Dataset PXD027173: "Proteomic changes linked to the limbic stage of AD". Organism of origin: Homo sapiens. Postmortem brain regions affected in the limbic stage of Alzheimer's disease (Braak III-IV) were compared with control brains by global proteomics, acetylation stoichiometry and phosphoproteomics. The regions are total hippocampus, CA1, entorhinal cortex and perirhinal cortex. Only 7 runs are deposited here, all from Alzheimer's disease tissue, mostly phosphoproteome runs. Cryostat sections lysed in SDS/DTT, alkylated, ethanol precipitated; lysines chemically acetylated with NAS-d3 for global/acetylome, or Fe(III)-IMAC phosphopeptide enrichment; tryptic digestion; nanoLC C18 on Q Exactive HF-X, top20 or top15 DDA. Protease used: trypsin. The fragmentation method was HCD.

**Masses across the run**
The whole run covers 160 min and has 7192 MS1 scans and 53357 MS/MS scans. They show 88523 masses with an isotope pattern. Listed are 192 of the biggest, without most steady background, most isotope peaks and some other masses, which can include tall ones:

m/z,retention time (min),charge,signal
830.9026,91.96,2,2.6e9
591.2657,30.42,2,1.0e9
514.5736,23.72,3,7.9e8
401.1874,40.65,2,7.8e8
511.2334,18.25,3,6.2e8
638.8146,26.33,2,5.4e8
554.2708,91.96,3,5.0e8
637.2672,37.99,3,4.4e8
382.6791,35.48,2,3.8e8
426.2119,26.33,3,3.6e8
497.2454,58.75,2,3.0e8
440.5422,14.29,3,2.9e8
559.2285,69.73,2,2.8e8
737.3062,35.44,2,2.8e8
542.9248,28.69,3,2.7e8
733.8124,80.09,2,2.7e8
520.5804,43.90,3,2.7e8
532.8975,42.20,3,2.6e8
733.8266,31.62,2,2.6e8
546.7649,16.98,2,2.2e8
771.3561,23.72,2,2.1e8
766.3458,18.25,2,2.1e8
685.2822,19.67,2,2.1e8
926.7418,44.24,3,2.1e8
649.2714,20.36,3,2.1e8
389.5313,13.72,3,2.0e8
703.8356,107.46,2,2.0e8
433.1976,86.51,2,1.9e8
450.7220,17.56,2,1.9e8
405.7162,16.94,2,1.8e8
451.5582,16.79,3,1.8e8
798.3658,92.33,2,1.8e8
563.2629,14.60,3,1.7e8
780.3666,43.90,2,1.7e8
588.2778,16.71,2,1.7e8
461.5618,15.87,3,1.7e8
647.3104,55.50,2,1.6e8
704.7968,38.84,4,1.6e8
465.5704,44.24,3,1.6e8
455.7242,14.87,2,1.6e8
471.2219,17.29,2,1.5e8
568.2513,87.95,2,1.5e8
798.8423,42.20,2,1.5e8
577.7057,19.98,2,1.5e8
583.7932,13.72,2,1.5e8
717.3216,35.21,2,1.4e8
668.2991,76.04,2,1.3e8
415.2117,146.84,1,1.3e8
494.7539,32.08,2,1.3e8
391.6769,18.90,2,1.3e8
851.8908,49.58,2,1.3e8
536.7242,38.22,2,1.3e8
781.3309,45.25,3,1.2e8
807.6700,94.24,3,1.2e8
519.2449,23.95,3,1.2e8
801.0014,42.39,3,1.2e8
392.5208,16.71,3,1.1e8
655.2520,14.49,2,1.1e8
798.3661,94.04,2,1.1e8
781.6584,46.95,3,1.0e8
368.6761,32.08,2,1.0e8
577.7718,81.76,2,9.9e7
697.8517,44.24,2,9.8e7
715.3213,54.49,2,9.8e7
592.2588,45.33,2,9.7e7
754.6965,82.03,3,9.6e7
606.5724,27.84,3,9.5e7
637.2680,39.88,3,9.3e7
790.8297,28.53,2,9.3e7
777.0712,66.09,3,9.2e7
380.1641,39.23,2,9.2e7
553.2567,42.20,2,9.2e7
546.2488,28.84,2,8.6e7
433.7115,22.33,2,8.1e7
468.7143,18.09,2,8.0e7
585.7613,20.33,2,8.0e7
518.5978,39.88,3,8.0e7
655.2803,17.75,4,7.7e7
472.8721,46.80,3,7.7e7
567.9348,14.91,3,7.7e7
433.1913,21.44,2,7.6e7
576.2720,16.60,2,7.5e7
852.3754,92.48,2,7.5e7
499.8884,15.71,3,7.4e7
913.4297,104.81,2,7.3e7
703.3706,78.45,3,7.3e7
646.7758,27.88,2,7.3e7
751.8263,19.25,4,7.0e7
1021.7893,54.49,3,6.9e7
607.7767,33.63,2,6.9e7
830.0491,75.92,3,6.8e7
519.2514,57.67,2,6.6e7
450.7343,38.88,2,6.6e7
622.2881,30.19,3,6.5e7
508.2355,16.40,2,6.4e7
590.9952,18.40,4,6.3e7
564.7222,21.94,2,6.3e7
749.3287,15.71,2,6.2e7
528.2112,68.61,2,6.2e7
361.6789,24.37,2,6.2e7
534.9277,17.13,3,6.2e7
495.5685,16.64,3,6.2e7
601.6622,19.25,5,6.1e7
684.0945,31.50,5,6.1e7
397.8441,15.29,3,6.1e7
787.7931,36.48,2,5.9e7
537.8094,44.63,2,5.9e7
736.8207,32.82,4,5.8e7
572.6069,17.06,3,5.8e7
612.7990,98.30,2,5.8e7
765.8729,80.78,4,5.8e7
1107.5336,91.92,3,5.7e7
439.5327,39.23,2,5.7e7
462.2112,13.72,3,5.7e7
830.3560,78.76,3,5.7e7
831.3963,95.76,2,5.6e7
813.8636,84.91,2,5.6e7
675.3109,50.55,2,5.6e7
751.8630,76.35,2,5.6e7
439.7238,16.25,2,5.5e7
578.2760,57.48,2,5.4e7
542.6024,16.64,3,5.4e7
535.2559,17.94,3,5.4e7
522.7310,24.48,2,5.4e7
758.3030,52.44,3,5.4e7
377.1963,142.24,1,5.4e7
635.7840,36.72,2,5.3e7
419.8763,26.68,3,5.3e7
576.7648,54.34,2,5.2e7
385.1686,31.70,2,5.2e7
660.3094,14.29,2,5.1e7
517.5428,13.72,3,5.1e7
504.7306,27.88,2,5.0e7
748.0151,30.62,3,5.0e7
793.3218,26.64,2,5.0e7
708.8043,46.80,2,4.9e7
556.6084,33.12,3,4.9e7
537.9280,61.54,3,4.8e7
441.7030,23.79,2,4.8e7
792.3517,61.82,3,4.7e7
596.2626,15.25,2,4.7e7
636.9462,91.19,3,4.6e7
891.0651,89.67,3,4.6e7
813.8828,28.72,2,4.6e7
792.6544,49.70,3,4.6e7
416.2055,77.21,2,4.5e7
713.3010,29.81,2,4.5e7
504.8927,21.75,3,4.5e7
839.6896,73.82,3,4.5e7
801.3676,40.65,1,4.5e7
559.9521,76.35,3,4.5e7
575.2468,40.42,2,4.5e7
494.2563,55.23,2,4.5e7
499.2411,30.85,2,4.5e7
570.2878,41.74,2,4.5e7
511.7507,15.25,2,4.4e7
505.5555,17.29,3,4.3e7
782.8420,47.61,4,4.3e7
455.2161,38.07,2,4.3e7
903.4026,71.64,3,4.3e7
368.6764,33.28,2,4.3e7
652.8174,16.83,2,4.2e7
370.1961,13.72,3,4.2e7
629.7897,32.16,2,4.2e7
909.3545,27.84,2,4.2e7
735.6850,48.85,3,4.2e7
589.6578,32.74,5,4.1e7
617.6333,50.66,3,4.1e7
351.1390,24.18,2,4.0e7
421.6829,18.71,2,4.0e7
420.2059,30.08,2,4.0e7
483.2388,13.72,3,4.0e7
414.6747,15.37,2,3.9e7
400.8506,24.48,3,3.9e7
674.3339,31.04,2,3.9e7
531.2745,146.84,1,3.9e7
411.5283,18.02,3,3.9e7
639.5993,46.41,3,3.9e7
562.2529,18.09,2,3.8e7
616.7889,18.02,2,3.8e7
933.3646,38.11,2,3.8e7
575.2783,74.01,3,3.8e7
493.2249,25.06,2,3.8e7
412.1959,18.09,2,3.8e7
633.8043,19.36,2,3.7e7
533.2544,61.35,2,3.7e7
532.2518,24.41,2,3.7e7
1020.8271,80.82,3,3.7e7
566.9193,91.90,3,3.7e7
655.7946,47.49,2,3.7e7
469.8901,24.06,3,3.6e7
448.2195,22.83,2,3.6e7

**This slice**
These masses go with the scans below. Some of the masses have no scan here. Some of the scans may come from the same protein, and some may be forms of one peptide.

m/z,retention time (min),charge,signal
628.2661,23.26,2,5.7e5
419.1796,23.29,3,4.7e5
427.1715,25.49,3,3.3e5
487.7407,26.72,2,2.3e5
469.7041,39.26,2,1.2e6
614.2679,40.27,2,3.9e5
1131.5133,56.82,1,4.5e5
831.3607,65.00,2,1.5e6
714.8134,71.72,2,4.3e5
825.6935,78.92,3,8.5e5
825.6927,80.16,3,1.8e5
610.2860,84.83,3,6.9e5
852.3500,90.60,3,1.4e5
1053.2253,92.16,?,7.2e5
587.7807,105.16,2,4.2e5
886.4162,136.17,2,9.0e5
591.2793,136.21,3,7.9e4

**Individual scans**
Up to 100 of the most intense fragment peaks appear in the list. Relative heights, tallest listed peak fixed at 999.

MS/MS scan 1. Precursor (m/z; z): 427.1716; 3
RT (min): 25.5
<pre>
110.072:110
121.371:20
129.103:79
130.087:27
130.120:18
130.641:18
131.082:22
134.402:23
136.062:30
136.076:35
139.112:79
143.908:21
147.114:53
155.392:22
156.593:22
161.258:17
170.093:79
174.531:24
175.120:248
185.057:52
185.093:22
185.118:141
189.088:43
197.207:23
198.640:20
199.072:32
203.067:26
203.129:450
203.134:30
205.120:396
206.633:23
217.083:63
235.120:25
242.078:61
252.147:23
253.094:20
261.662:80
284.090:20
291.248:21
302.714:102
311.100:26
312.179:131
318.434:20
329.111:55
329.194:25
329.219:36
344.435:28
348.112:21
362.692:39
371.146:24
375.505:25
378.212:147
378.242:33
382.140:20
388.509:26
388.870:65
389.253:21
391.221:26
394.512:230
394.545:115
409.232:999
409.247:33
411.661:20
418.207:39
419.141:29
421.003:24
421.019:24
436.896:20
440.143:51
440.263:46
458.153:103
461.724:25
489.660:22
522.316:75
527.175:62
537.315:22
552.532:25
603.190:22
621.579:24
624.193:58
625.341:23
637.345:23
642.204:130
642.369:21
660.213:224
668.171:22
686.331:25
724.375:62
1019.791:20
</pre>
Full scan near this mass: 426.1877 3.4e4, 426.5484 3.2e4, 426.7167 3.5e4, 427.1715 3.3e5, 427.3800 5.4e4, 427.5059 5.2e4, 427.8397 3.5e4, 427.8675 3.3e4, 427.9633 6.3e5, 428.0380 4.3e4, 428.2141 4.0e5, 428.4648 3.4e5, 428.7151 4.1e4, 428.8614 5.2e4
Interpreted peaks: y1 (175.120), y2 (312.179), y2 2+ (156.593), y3 (409.232), y3 2+ (205.120), y4 (522.316), y4 2+ (261.662), y5 (637.345), y6 (724.375), y6 2+ (362.692), y3-H2O (391.221), y7-H2O 2+ (418.207), y8-H3PO4 2+ (461.724), b3-H2O (242.078), b4-H3PO4 (329.111), b5-H3PO4 (458.153), b7-H3PO4 (660.213), precursor-H3PO4 3+ (394.512), SD-H2O internal (185.057), ES-CO internal (189.088), ES-H2O internal (199.072), SD internal (203.067), ES internal (217.083), PH internal (235.120), imm H (110.072)
Peptide: GSDS(ph)ESDLPHR
Reliability: 85%
Other contenders: GS(ph)DSESDLPHR, probability 15%
These differ only in where the modification sits.
Source protein: LIM and calponin homology domains-containing protein 1 (LIMCH1, Q9UPQ0)

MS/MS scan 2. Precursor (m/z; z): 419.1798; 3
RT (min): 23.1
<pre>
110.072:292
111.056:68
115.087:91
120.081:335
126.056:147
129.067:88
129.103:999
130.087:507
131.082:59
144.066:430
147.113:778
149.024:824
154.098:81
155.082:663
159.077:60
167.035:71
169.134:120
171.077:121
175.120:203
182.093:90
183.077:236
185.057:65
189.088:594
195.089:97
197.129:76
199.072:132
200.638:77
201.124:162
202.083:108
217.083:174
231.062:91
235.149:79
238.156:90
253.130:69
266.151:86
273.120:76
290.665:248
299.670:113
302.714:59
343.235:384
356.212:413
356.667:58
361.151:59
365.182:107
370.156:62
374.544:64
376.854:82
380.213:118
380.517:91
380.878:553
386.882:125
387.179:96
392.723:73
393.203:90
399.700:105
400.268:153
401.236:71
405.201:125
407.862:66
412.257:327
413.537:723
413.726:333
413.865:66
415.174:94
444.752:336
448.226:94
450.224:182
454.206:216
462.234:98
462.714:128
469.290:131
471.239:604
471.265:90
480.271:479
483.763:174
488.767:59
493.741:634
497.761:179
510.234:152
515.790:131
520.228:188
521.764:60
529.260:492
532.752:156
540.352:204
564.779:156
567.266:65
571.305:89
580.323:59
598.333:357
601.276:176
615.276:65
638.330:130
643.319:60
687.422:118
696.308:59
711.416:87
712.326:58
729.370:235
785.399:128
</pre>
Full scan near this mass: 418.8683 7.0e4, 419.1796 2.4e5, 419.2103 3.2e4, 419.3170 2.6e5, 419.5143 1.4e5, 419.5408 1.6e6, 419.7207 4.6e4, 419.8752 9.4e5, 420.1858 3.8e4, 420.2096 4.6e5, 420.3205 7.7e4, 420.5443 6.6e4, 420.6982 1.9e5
Interpreted peaks: y1 (175.120), y3 (400.268), y3 2+ (200.638), y4 (567.266), y5 (696.308), y6 2+ (405.201), y7 2+ (462.714), y8 2+ (520.228), b2 (217.083), y4-H3PO4 (469.290), y4-H3PO4 2+ (235.149), y5-H3PO4 (598.333), y5-H3PO4 2+ (299.670), y6-H3PO4 (711.416), y6-H3PO4 2+ (356.212), y7-H3PO4 2+ (413.726), y7-NH3 2+ (454.206), y8-H3PO4 2+ (471.239), y9-H3PO4 2+ (521.764), b2-H2O (199.072), a2 (189.088)
Peptide: DTDDIES(ph)PKR
Reliability: 99%
Source protein: LIM and calponin homology domains-containing protein 1 (LIMCH1, Q9UPQ0)

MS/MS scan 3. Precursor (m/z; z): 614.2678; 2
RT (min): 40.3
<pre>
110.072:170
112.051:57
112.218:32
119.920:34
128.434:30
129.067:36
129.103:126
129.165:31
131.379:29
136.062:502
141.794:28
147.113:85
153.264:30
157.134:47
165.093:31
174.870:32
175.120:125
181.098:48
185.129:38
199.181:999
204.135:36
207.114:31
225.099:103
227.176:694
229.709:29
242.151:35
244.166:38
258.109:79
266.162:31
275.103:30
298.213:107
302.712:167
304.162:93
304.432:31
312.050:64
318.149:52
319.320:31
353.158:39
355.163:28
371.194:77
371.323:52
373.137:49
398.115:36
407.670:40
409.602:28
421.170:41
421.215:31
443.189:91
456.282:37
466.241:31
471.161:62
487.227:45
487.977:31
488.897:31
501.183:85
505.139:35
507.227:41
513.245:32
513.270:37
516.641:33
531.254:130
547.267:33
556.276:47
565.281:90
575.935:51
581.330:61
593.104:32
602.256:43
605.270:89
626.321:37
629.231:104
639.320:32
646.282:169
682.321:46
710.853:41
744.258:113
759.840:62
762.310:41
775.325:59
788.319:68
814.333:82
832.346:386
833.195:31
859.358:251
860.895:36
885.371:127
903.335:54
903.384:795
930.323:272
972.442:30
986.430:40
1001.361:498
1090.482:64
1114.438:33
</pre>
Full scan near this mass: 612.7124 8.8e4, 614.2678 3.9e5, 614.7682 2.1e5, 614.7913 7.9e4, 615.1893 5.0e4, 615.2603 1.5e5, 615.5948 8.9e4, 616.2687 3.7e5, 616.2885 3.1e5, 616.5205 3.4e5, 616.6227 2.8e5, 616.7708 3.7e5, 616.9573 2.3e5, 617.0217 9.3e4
Interpreted peaks: y1 (175.120), y2 (304.162), y3 (471.161), y5 (629.231), y6 (744.258), y8 (930.323), y9 (1001.361), y9 2+ (501.183), y10 (1114.438), b2 (227.176), b3 (298.213), y5-H3PO4 (531.254), y6-H3PO4 (646.282), y7-H3PO4 (775.325), y8-H3PO4 (832.346), y9-H3PO4 (903.384), a2 (199.181), precursor-H3PO4 2+ (565.281), AG internal (129.067), LA-CO internal (157.134), LA internal (185.129), LAG internal (242.151), AGE internal (258.109), LAGE internal (371.194), AGED internal (373.137)
Peptide: LLAGEDGTS(ph)ER
Reliability: 95%
Source protein: LIM and calponin homology domains-containing protein 1 (LIMCH1, Q9UPQ0)

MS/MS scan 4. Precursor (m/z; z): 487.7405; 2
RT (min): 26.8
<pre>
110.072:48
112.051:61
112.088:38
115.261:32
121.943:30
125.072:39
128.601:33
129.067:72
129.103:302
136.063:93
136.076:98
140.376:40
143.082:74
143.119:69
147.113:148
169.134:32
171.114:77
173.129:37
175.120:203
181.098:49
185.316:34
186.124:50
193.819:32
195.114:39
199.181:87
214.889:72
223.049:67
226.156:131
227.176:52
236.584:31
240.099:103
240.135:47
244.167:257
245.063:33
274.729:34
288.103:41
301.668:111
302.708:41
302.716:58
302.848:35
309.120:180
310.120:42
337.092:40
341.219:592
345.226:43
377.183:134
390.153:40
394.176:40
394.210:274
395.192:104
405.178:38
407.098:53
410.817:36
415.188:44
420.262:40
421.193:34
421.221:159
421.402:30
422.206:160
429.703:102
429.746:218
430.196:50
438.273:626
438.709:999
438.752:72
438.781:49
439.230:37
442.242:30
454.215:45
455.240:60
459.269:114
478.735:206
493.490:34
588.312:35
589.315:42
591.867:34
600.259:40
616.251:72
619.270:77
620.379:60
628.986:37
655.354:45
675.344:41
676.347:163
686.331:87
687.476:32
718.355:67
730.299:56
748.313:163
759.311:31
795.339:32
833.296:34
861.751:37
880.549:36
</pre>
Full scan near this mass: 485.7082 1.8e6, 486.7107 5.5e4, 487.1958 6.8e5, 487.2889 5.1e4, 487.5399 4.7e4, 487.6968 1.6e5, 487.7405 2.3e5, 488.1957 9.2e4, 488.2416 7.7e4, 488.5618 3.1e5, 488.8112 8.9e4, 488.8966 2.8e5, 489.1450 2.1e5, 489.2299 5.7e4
Interpreted peaks: y1 (147.113), y2 (244.167), y3 (341.219), y4 (438.273), y6 (718.355), y1-H2O (129.103), y2-H2O (226.156), y4-H2O (420.262), y6-H3PO4 (620.379), b2-NH3 (240.099), b3-NH3 (407.098), b4-H3PO4 (439.230), b5-H2O (616.251), precursor-H3PO4 2+ (438.752), precursor-H2O 2+ (478.735)
Peptide: QQS(ph)LPPPK
Reliability: 99%
Source protein: LIM and calponin homology domains-containing protein 1 (LIMCH1, Q9UPQ0)

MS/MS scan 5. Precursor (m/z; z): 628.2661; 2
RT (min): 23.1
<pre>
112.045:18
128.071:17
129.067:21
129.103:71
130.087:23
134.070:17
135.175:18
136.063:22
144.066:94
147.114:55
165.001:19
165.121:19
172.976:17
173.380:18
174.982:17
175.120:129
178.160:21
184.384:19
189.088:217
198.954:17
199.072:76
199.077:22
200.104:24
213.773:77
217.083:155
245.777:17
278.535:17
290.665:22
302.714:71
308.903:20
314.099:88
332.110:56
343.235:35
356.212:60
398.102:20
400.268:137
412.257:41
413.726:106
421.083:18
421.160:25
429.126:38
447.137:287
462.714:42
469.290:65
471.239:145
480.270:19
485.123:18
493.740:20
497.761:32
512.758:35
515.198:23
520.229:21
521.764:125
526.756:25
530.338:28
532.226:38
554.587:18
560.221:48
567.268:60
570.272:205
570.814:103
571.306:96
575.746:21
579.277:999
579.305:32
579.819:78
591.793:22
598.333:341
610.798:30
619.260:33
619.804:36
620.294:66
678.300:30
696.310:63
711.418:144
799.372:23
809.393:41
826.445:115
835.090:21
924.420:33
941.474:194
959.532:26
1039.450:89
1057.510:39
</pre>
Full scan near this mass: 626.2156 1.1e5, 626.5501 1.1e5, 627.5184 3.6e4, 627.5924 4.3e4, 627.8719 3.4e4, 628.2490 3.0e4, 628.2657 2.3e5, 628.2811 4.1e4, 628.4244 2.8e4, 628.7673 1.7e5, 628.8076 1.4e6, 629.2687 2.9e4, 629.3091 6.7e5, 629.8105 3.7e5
The same neutral mass as scan 2, in a different charge state and at about the same time. The peaks in common include that scan's b2, y1, y3, y4, y5, y7 2+ and y8 2+.
Interpreted peaks: y1 (175.120), y3 (400.268), y4 (567.268), y5 (696.310), y6 (809.393), y7 (924.420), y7 2+ (462.714), y8 (1039.450), y8 2+ (520.229), b2 (217.083), b3 (332.110), b4 (447.137), b5 (560.221), y4-H3PO4 (469.290), y5-H3PO4 (598.333), y5-H2O (678.300), y6-H3PO4 (711.418), y6-H3PO4 2+ (356.212), y7-H3PO4 (826.445), y7-H3PO4 2+ (413.726), y8-H3PO4 (941.474), y8-H3PO4 2+ (471.239), y9-H3PO4 2+ (521.764), b2-H2O (199.072), b3-H2O (314.099), b4-H2O (429.126), a2 (189.088), a5 (532.226), precursor-H3PO4 2+ (579.277), precursor-H2O 2+ (619.260)
Peptide: DTDDIES(ph)PKR
Reliability: 99%
Source protein: LIM and calponin homology domains-containing protein 1 (LIMCH1, Q9UPQ0)

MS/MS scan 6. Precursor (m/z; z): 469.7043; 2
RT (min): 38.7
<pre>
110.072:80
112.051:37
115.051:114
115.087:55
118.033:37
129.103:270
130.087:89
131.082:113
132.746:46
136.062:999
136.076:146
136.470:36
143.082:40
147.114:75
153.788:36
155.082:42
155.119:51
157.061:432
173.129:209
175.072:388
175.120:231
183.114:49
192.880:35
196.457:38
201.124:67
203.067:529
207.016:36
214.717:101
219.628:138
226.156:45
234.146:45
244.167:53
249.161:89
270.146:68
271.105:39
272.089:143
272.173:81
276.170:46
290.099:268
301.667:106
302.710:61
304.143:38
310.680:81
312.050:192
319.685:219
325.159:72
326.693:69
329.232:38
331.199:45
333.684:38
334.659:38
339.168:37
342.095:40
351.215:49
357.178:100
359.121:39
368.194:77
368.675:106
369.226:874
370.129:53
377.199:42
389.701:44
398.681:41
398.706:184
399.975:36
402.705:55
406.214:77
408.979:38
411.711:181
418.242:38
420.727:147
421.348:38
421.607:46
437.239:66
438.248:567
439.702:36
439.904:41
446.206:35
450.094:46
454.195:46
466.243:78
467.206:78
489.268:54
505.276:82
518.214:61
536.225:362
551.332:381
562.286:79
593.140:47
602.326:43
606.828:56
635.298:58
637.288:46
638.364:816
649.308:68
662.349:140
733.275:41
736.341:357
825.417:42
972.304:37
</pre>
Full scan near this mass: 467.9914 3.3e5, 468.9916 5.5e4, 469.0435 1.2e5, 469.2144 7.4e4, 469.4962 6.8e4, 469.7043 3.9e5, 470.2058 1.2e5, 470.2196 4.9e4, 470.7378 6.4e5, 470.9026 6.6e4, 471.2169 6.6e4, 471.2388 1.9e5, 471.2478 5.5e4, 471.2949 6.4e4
Interpreted peaks: y1 (175.120), y2 (272.173), y3 (369.226), y4 (536.225), y5 (649.308), y5 2+ (325.159), y6 (736.341), y6 2+ (368.675), b2 (203.067), b3 (290.099), y3-H2O (351.215), y4-H3PO4 (438.248), y4-H2O (518.214), y4-H3PO4 2+ (219.628), y5-H3PO4 (551.332), y5-H3PO4 2+ (276.170), y6-H3PO4 (638.364), y6-H3PO4 2+ (319.685), y7-H3PO4 2+ (377.199), b3-H2O (272.089), a2 (175.072), SL-CO internal (173.129), SL-H2O internal (183.114), SL internal (201.124)
Peptide: SDSLS(ph)PPR
Reliability: 99%
Source protein: LIM and calponin homology domains-containing protein 1 (LIMCH1, Q9UPQ0)

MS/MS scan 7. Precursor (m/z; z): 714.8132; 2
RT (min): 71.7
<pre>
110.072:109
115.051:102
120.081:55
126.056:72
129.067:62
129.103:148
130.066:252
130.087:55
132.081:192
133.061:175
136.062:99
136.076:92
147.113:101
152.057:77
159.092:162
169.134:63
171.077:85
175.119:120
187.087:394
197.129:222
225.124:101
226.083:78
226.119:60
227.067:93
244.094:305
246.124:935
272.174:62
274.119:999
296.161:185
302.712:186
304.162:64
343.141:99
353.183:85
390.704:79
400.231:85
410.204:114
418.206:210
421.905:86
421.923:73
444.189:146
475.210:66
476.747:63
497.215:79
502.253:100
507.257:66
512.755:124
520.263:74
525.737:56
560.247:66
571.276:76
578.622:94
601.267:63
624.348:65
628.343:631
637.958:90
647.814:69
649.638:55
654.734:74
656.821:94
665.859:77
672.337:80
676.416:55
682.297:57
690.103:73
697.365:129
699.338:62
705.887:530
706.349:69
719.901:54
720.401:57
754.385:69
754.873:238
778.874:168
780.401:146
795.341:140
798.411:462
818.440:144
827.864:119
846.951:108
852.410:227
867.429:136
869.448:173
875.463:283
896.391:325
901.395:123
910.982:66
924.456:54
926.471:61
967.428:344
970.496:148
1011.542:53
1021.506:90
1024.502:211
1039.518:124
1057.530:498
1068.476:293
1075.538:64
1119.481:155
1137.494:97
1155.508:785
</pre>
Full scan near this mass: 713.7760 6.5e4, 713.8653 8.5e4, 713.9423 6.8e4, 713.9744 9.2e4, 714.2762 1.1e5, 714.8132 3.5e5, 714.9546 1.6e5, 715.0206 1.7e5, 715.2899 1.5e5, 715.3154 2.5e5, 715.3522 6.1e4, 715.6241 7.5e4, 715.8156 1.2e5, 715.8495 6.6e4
Interpreted peaks: y1 (175.119), y2 (304.162), y4 (418.206), y6 (628.343), y7 (795.341), y8 (896.391), y9 (967.428), y10 (1068.476), y11 (1155.508), b2 (274.119), y7-H3PO4 (697.365), y8-H3PO4 (798.411), y9-H3PO4 (869.448), y9-H2O 2+ (475.210), y10-H3PO4 (970.496), y10-H2O 2+ (525.737), y11-H3PO4 (1057.530), y11-H2O (1137.494), b3-H2O (343.141), b4-H2O (444.189), a2 (246.124), GG internal (115.051), GGE-H2O internal (226.083), GGE internal (244.094), imm W (159.092)
Peptide: SWSTATS(ph)PLGGER
Reliability: 99%
Source protein: LIM and calponin homology domains-containing protein 1 (LIMCH1, Q9UPQ0)

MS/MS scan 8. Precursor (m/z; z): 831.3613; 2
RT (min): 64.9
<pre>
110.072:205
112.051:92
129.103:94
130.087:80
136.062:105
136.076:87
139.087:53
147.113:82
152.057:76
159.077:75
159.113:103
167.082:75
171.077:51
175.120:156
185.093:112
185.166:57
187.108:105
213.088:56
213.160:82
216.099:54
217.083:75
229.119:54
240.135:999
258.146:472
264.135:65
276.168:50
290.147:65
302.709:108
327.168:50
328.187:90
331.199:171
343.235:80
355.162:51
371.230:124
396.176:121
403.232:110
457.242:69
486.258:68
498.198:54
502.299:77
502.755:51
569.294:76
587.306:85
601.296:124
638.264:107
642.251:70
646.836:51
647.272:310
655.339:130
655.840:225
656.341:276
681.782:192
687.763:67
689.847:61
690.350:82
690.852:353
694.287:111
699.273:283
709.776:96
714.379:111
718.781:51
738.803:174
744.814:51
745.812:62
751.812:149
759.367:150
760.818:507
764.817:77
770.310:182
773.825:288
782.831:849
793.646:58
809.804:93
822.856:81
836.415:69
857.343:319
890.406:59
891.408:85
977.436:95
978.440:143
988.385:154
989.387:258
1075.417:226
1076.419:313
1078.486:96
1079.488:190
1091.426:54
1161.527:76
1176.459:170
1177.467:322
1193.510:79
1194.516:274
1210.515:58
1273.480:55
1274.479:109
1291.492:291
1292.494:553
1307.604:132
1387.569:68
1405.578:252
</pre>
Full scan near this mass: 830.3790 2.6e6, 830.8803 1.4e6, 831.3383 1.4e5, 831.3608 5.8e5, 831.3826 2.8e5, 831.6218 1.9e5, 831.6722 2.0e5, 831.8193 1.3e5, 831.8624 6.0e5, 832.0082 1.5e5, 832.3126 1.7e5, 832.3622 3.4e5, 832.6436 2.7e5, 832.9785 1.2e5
Interpreted peaks: y1 (147.113), y3 (331.199), y4 (498.198), y6 (642.251), y7 (699.273), y8 (770.310), y9 (857.343), y10 (988.385), y11 (1075.417), y12 (1176.459), y13 (1291.492), b2 (159.077), b3 (258.146), b4 (371.230), b5 (486.258), b6 (587.306), y1-H2O (129.103), y1-NH3 (130.087), y5-H3PO4 (457.242), y7-H3PO4 (601.296), y9-H3PO4 (759.367), y10-H3PO4 (890.406), y11-H3PO4 (977.436), y12-H3PO4 (1078.486), y13-H3PO4 (1193.510), y13-H2O (1273.480), b3-H2O (240.135), b6-H2O (569.294), a4 (343.235), SAG internal (216.099), VLD internal (328.187)
Peptide: ASVLDTSMSAGSGS(ph)PSK
Reliability: 98%
Source protein: LIM and calponin homology domains-containing protein 1 (LIMCH1, Q9UPQ0)

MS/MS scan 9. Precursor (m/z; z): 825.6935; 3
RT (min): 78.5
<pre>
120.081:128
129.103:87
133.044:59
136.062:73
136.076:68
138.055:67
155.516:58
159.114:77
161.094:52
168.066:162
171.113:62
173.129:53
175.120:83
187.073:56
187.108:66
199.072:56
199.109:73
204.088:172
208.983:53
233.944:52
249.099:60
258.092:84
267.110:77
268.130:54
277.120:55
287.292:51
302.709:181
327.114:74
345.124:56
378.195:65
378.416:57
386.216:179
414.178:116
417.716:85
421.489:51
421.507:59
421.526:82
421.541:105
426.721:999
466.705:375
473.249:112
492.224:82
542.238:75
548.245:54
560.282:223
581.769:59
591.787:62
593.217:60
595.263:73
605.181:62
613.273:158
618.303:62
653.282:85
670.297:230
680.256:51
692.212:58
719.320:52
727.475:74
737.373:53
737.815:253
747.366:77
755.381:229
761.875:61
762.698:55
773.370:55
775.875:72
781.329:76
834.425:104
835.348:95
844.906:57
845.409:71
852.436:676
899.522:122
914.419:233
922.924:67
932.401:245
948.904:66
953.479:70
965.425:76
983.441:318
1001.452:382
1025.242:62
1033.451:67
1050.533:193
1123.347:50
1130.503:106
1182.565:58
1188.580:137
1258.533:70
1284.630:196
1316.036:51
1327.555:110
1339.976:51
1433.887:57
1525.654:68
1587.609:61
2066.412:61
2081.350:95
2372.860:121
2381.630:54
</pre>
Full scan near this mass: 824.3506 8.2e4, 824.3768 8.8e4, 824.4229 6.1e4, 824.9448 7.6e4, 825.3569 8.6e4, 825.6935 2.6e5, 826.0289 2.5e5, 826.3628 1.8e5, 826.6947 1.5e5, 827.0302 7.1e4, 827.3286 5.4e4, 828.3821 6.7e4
Interpreted peaks: y1 (175.120), y3 (386.216), y4 (473.249), y7 (755.381), y7 2+ (378.195), y8 (852.436), y8 2+ (426.721), y9 (953.479), y10 (1050.533), y13 2+ (737.815), y14 2+ (781.329), b2 (267.110), b3 (414.178), b4 (542.238), b5 (613.273), b6 (670.297), b8 (914.419), b9 (1001.452), b11 (1258.533), y7-H2O (737.373), y8-H2O (834.425), y8-H2O 2+ (417.716), y11-H3PO4 2+ (560.282), b2-H2O (249.099), b5-H2O (595.263), b9-H2O (983.441), b9-H2O 2+ (492.224), b12-H3PO4 (1327.555), b14-H3PO4 (1525.654), PT-CO internal (171.113), PT internal (199.109), PC(cam) internal (258.092), SPC(cam)-H2O internal (327.114), SPC(cam) internal (345.124), imm F (120.081), imm C(cam) (133.044)
Peptide: EHFQAGPFSPC(cam)S(ph)PTPPGQSPNR
Reliability: 98%
Source protein: LIM and calponin homology domains-containing protein 1 (LIMCH1, Q9UPQ0)

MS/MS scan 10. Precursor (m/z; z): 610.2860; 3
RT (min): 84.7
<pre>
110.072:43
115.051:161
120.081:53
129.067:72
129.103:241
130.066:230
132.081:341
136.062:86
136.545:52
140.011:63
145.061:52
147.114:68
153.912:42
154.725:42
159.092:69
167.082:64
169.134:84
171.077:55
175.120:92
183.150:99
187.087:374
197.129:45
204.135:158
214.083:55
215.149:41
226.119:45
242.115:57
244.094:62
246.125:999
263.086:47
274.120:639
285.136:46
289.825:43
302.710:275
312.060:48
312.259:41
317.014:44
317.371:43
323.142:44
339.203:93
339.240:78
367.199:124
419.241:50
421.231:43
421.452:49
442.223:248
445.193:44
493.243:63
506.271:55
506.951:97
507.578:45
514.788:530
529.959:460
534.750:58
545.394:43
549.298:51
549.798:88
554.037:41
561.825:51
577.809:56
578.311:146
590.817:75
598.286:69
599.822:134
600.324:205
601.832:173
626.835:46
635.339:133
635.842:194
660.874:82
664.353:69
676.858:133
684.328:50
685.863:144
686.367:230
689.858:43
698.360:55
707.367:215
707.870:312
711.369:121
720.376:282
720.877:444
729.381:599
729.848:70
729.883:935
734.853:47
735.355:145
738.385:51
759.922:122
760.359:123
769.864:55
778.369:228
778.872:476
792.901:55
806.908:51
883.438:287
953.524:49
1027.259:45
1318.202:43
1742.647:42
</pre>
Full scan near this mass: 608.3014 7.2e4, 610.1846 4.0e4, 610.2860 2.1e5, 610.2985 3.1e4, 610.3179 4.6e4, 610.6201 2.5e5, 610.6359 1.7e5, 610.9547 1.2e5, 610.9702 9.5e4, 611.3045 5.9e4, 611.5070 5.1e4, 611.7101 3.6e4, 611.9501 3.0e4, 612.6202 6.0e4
Interpreted peaks: y1 (175.120), y3 (419.241), y9 2+ (514.788), y10 2+ (598.286), y12 2+ (684.328), y13 2+ (734.853), y14 2+ (778.369), b2 (274.120), y9-NH3 2+ (506.271), y10-H3PO4 2+ (549.298), y11-H3PO4 2+ (599.822), y12-H3PO4 2+ (635.339), y13-H3PO4 2+ (685.863), y14-H3PO4 2+ (729.381), a2 (246.125), GGE internal (244.094), imm F (120.081), imm W (159.092), y12-H3PO4 2+ isotope (635.842), y13-H3PO4 2+ isotope (686.367), y14-H3PO4 2+ isotope (729.883)
Peptide: SWSTATS(ph)PLGGERPFR
Reliability: 99%
Source protein: LIM and calponin homology domains-containing protein 1 (LIMCH1, Q9UPQ0)

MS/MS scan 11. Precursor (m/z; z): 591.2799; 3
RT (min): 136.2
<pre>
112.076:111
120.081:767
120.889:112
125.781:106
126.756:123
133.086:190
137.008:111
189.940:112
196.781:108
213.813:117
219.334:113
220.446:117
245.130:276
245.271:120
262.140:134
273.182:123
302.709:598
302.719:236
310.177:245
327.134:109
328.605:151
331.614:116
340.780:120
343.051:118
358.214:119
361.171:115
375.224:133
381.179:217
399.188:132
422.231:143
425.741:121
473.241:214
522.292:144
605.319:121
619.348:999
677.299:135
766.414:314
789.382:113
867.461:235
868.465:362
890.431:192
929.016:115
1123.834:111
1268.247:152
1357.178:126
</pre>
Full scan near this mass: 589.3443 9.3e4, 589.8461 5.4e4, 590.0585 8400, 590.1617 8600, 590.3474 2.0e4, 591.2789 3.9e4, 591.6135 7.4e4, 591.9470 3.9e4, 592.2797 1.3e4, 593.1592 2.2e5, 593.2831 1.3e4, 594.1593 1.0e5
Interpreted peaks: y2 (262.140), y3 (375.224), y4 (522.292), y5 (619.348), y5 2+ (310.177), y6 (766.414), y7 (867.461), PFL internal (358.214), PEAT internal (399.188), PFLD internal (473.241), imm F (120.081)
Peptide: S(ph)PEPEATLTFPFLDK
Reliability: 80%
Other contenders: SPEPEAT(ph)LTFPFLDK, probability 10%
These differ only in where the modification sits.
Source protein: LIM and calponin homology domains-containing protein 1 (LIMCH1, Q9UPQ0)

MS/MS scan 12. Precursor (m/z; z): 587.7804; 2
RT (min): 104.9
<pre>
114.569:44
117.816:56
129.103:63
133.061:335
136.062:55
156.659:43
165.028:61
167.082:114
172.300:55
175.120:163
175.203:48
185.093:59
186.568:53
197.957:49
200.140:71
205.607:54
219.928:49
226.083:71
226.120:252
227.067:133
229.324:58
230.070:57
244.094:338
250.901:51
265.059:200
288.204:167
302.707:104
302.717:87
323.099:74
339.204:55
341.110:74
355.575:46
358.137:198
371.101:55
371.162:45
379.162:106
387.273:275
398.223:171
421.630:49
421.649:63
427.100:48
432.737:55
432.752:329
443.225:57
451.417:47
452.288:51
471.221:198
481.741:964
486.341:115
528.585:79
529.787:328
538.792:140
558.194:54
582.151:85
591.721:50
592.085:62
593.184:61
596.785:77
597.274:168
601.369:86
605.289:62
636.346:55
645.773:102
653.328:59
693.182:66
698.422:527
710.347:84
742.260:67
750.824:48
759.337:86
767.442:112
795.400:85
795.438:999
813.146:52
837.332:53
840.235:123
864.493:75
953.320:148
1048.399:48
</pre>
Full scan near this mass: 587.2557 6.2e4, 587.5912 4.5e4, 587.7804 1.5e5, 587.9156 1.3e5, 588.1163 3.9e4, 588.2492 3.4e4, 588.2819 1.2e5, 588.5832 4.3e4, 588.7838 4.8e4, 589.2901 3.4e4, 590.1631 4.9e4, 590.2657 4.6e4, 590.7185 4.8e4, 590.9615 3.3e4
Interpreted peaks: y1 (175.120), y2 (288.204), y3 (387.273), y4 (486.341), y5 (601.369), y6 (698.422), y8 2+ (481.741), y7-H3PO4 (767.442), y8-H3PO4 (864.493), y8-H3PO4 2+ (432.752), b4-H3PO4 (379.162), a2 (185.093), precursor-H3PO4 2+ (538.792)
Peptide: (pyro)-QTPS(ph)PDVVLR
Reliability: 99%
Source protein: LIM and calponin homology domains-containing protein 1 (LIMCH1, Q9UPQ0)

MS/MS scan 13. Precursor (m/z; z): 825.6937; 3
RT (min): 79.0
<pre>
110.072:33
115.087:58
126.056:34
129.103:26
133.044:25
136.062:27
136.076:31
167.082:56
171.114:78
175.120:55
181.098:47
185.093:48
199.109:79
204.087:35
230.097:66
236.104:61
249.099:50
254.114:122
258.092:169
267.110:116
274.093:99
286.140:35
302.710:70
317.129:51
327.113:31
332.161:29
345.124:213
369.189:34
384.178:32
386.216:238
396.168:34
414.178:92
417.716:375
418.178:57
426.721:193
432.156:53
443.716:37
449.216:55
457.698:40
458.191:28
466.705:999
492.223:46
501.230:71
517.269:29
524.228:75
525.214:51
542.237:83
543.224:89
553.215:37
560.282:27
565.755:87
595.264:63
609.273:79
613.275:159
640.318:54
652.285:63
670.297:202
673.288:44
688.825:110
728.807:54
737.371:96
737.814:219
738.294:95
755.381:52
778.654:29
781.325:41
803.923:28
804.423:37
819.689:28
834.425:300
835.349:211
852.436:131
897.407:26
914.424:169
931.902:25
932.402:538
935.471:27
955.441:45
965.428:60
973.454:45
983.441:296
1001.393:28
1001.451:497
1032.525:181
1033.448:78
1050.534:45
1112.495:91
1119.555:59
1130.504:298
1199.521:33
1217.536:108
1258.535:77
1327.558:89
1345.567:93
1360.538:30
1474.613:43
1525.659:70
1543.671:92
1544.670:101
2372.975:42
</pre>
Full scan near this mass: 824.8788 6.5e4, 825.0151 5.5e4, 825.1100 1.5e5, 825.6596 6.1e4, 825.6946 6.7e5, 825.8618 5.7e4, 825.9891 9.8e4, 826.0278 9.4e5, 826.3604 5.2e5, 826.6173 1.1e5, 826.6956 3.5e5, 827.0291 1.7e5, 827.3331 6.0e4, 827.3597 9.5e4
The same precursor as scan 9. A modification may sit on another residue here, which would move the fragments between the two sites. Recurring here: scan 9's b6, b8, b9, b11, y1, y3, y13 2+ and y14 2+.
Interpreted peaks: y1 (175.120), y3 (386.216), y4 (553.215), y6 (738.294), y7 (835.349), y7 2+ (418.178), y8 (932.402), y8 2+ (466.705), y9 (1033.448), y10 (1130.504), y10 2+ (565.755), y11 (1217.536), y11 2+ (609.273), y13 (1474.613), y13 2+ (737.814), y14 2+ (781.325), y17 2+ (931.902), b2 (267.110), b3 (414.178), b4 (542.237), b5 (613.275), b6 (670.297), b7 2+ (384.178), b8 (914.424), b9 (1001.451), b9 2+ (501.230), b11 (1258.535), b12 (1345.567), b12 2+ (673.288), b14 (1543.671), y3-NH3 (369.189), y6-H3PO4 (640.318), y7-H3PO4 (737.371), y8-H3PO4 (834.425), y8-H3PO4 2+ (417.716), y8-H2O 2+ (457.698), y8-NH3 2+ (458.191), y9-H3PO4 (935.471), y10-H3PO4 (1032.525), y10-H2O (1112.495), y11-H3PO4 (1119.555), y11-H2O (1199.521), y11-H3PO4 2+ (560.282), y12-NH3 (1360.538), y13-H3PO4 2+ (688.825), y13-H2O 2+ (728.807), b2-H2O (249.099), b3-H2O (396.168), b4-H2O (524.228), b4-NH3 (525.214), b5-H2O (595.264), b6-H2O (652.285), b9-H2O (983.441), b9-H2O 2+ (492.223), b12-H2O (1327.558), b14-H2O (1525.659), a9 (973.454), precursor-H2O 3+ (819.689), SP-H2O internal (167.082), PT-CO internal (171.114), PT-H2O internal (181.098), SP internal (185.093), PT internal (199.109), PC(cam)-CO internal (230.097), PC(cam) internal (258.092), SPT internal (286.140), SPC(cam)-H2O internal (327.113), PFS internal (332.161), SPC(cam) internal (345.124), SPC(cam)S internal (432.156), PC(cam)SPT internal (543.224), imm H (110.072), imm C(cam) (133.044), b14 isotope (1544.670)
Peptide: EHFQAGPFSPC(cam)SPTPPGQS(ph)PNR
Reliability: 99%
Source protein: LIM and calponin homology domains-containing protein 1 (LIMCH1, Q9UPQ0)

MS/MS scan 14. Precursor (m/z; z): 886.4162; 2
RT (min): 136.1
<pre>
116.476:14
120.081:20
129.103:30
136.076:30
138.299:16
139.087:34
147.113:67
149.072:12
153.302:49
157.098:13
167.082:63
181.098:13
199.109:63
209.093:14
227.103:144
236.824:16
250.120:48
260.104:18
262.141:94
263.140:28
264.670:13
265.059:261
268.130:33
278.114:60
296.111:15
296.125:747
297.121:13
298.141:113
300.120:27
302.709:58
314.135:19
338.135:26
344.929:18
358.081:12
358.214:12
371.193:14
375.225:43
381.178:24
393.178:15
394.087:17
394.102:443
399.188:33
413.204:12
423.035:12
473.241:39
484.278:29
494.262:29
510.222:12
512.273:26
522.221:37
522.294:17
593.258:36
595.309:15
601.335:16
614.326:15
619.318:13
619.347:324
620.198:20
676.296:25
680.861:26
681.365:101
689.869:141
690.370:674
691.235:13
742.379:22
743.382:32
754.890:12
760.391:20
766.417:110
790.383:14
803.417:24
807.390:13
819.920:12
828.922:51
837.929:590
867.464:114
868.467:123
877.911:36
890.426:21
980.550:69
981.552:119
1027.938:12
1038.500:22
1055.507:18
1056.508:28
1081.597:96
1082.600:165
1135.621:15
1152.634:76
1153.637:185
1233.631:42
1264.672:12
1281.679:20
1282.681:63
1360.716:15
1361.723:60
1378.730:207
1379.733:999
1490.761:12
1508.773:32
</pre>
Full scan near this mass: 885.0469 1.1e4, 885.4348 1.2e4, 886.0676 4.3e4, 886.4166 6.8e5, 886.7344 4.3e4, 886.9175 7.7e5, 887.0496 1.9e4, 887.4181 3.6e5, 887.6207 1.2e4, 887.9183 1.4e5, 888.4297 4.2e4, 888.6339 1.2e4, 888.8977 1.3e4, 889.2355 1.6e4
Interpreted peaks: y1 (147.113), y2 (262.141), y3 (375.225), y4 (522.294), y5 (619.347), y6 (766.417), y7 (867.464), y8 (980.550), y9 (1081.597), y10 (1152.634), y11 (1281.679), y12 (1378.730), y12 2+ (689.869), b2 (265.059), b3 (394.102), b5 (620.198), b6 (691.235), y1-H2O (129.103), y5-H2O (601.335), y12-H2O (1360.716), y12-H2O 2+ (680.861), b2-H3PO4 (167.082), b3-H3PO4 (296.125), b4-H3PO4 (393.178), b5-H3PO4 (522.221), b6-H3PO4 (593.258), b8-H3PO4 (807.390), b10-H3PO4 (1055.507), precursor-NH3 2+ (877.911), PE-CO internal (199.109), PE-H2O internal (209.093), PE internal (227.103), PEA internal (298.141), PFL internal (358.214), PEAT internal (399.188), PFLD internal (473.241), PEATL internal (512.273), imm F (120.081), y7 isotope (868.467)
Peptide: S(ph)PEPEATLTFPFLDK
Reliability: 99%
Source protein: LIM and calponin homology domains-containing protein 1 (LIMCH1, Q9UPQ0)

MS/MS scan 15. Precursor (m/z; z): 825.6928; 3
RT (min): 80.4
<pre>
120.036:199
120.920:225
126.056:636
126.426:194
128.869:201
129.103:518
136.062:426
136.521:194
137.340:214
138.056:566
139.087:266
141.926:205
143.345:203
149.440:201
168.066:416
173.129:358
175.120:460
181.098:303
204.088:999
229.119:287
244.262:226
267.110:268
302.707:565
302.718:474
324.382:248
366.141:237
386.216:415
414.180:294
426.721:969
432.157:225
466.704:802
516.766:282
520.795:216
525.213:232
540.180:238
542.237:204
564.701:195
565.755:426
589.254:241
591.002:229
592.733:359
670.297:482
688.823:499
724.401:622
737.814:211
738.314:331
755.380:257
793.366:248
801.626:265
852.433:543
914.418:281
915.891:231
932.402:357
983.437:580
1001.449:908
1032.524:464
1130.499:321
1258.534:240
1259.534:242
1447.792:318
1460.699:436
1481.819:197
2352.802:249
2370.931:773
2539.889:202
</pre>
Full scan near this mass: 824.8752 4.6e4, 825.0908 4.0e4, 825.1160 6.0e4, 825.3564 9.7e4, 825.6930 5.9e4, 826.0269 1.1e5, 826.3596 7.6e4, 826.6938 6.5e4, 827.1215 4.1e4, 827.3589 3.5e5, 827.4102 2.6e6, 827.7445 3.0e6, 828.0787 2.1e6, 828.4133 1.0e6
The same precursor as scan 9, but 2 min later. A modification may sit on another residue here, which would move the fragments between the two sites. Recurring here: that scan's b9, b11, y1, y3, y7, y8, y8 2+ and y13 2+.
Interpreted peaks: y1 (175.120), y3 (386.216), y7 (755.380), y8 (852.433), y8 2+ (426.721), y10 (1130.499), y10 2+ (565.755), y13 2+ (737.814), b2 (267.110), b3 (414.180), b4 (542.237), b6 (670.297), b8 (914.418), b9 (1001.449), b11 (1258.534), y10-H3PO4 (1032.524), y10-H3PO4 2+ (516.766), y13-H3PO4 2+ (688.823), b4-NH3 (525.213), b9-H2O (983.437), SPC(cam)S internal (432.157), y13 2+ isotope (738.314), b11 isotope (1259.534)
Peptide: EHFQAGPFSPC(cam)SPT(ph)PPGQSPNR
Reliability: 95%
Other contenders: EHFQAGPFSPC(cam)SPTPPGQS(ph)PNR, probability 5%
These differ only in where the modification sits.
Source protein: LIM and calponin homology domains-containing protein 1 (LIMCH1, Q9UPQ0)

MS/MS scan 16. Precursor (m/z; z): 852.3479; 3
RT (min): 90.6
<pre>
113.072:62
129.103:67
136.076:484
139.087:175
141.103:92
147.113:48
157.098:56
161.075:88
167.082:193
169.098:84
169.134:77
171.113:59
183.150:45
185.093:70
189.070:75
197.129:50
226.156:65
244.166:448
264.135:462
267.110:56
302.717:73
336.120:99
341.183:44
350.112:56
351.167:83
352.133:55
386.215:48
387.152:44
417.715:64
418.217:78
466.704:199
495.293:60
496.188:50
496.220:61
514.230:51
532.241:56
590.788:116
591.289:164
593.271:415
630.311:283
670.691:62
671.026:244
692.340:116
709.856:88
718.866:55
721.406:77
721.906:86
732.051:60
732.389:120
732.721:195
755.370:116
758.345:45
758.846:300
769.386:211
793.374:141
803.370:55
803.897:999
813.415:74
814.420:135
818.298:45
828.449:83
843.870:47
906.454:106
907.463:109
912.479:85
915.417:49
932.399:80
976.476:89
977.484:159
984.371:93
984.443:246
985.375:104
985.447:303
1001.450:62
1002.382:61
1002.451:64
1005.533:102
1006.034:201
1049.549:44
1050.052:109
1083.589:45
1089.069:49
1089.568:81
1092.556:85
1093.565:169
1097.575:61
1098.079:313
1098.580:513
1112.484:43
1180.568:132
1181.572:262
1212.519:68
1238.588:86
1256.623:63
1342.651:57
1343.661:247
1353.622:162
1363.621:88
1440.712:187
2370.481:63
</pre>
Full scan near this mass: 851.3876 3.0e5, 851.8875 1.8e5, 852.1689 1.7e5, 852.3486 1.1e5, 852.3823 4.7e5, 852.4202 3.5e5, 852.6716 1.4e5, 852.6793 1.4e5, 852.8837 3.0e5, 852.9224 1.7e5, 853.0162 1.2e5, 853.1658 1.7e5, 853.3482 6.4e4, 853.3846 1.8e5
Interpreted peaks: y3 (386.215), y8 (932.399), y8 2+ (466.704), b2 (267.110), b9 (1001.450), y8-H3PO4 2+ (417.715), y10-H2O (1112.484), b9 isotope (1002.451)
Peptide: EHFQAGPFSPC(cam)S(ph)PTPPGQS(ph)PNR
Reliability: 30%
Other contenders: EHFQAGPFSPC(cam)SPT(ph)PPGQS(ph)PNR, probability 25%; none of these, probability 45%
These differ only in where the modification sits.
Source protein: LIM and calponin homology domains-containing protein 1 (LIMCH1, Q9UPQ0), if the peptide is right

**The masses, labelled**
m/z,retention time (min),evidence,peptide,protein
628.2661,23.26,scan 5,DTDDIES(ph)PKR,LIMCH1
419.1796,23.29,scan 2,DTDDIES(ph)PKR,LIMCH1
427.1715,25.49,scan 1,GSDS(ph)ESDLPHR (site uncertain),LIMCH1
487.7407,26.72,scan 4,QQS(ph)LPPPK,LIMCH1
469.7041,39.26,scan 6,SDSLS(ph)PPR,LIMCH1
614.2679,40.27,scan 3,LLAGEDGTS(ph)ER,LIMCH1
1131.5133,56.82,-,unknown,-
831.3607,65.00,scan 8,ASVLDTSMSAGSGS(ph)PSK,LIMCH1
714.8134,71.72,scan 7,SWSTATS(ph)PLGGER,LIMCH1
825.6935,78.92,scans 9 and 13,EHFQAGPFSPC(cam)SPTPPGQS(ph)PNR,LIMCH1
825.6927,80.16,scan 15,EHFQAGPFSPC(cam)SPT(ph)PPGQSPNR (site uncertain),LIMCH1
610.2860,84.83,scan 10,SWSTATS(ph)PLGGERPFR,LIMCH1
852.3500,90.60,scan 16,EHFQAGPFSPC(cam)S(ph)PTPPGQS(ph)PNR (only a guess),"LIMCH1, if the peptide is right"
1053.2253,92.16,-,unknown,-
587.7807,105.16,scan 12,(pyro)-QTPS(ph)PDVVLR,LIMCH1
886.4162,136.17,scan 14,S(ph)PEPEATLTFPFLDK,LIMCH1
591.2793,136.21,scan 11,S(ph)PEPEATLTFPFLDK (site uncertain),LIMCH1

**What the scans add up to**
- Scans 1, 2, 3, 4, 5, 6, 7, 8, 9, 10, 11, 12, 13, 14 and 15: 11 peptides of LIM and calponin homology domains-containing protein 1 (LIMCH1, Q9UPQ0). These scans cover residues 163-172, 188-195, 214-223, 230-240, 297-312, 395-405, 491-498, 510-526, 718-732 and 984-1005 of its 1083 residues. Scan 16 may belong here too.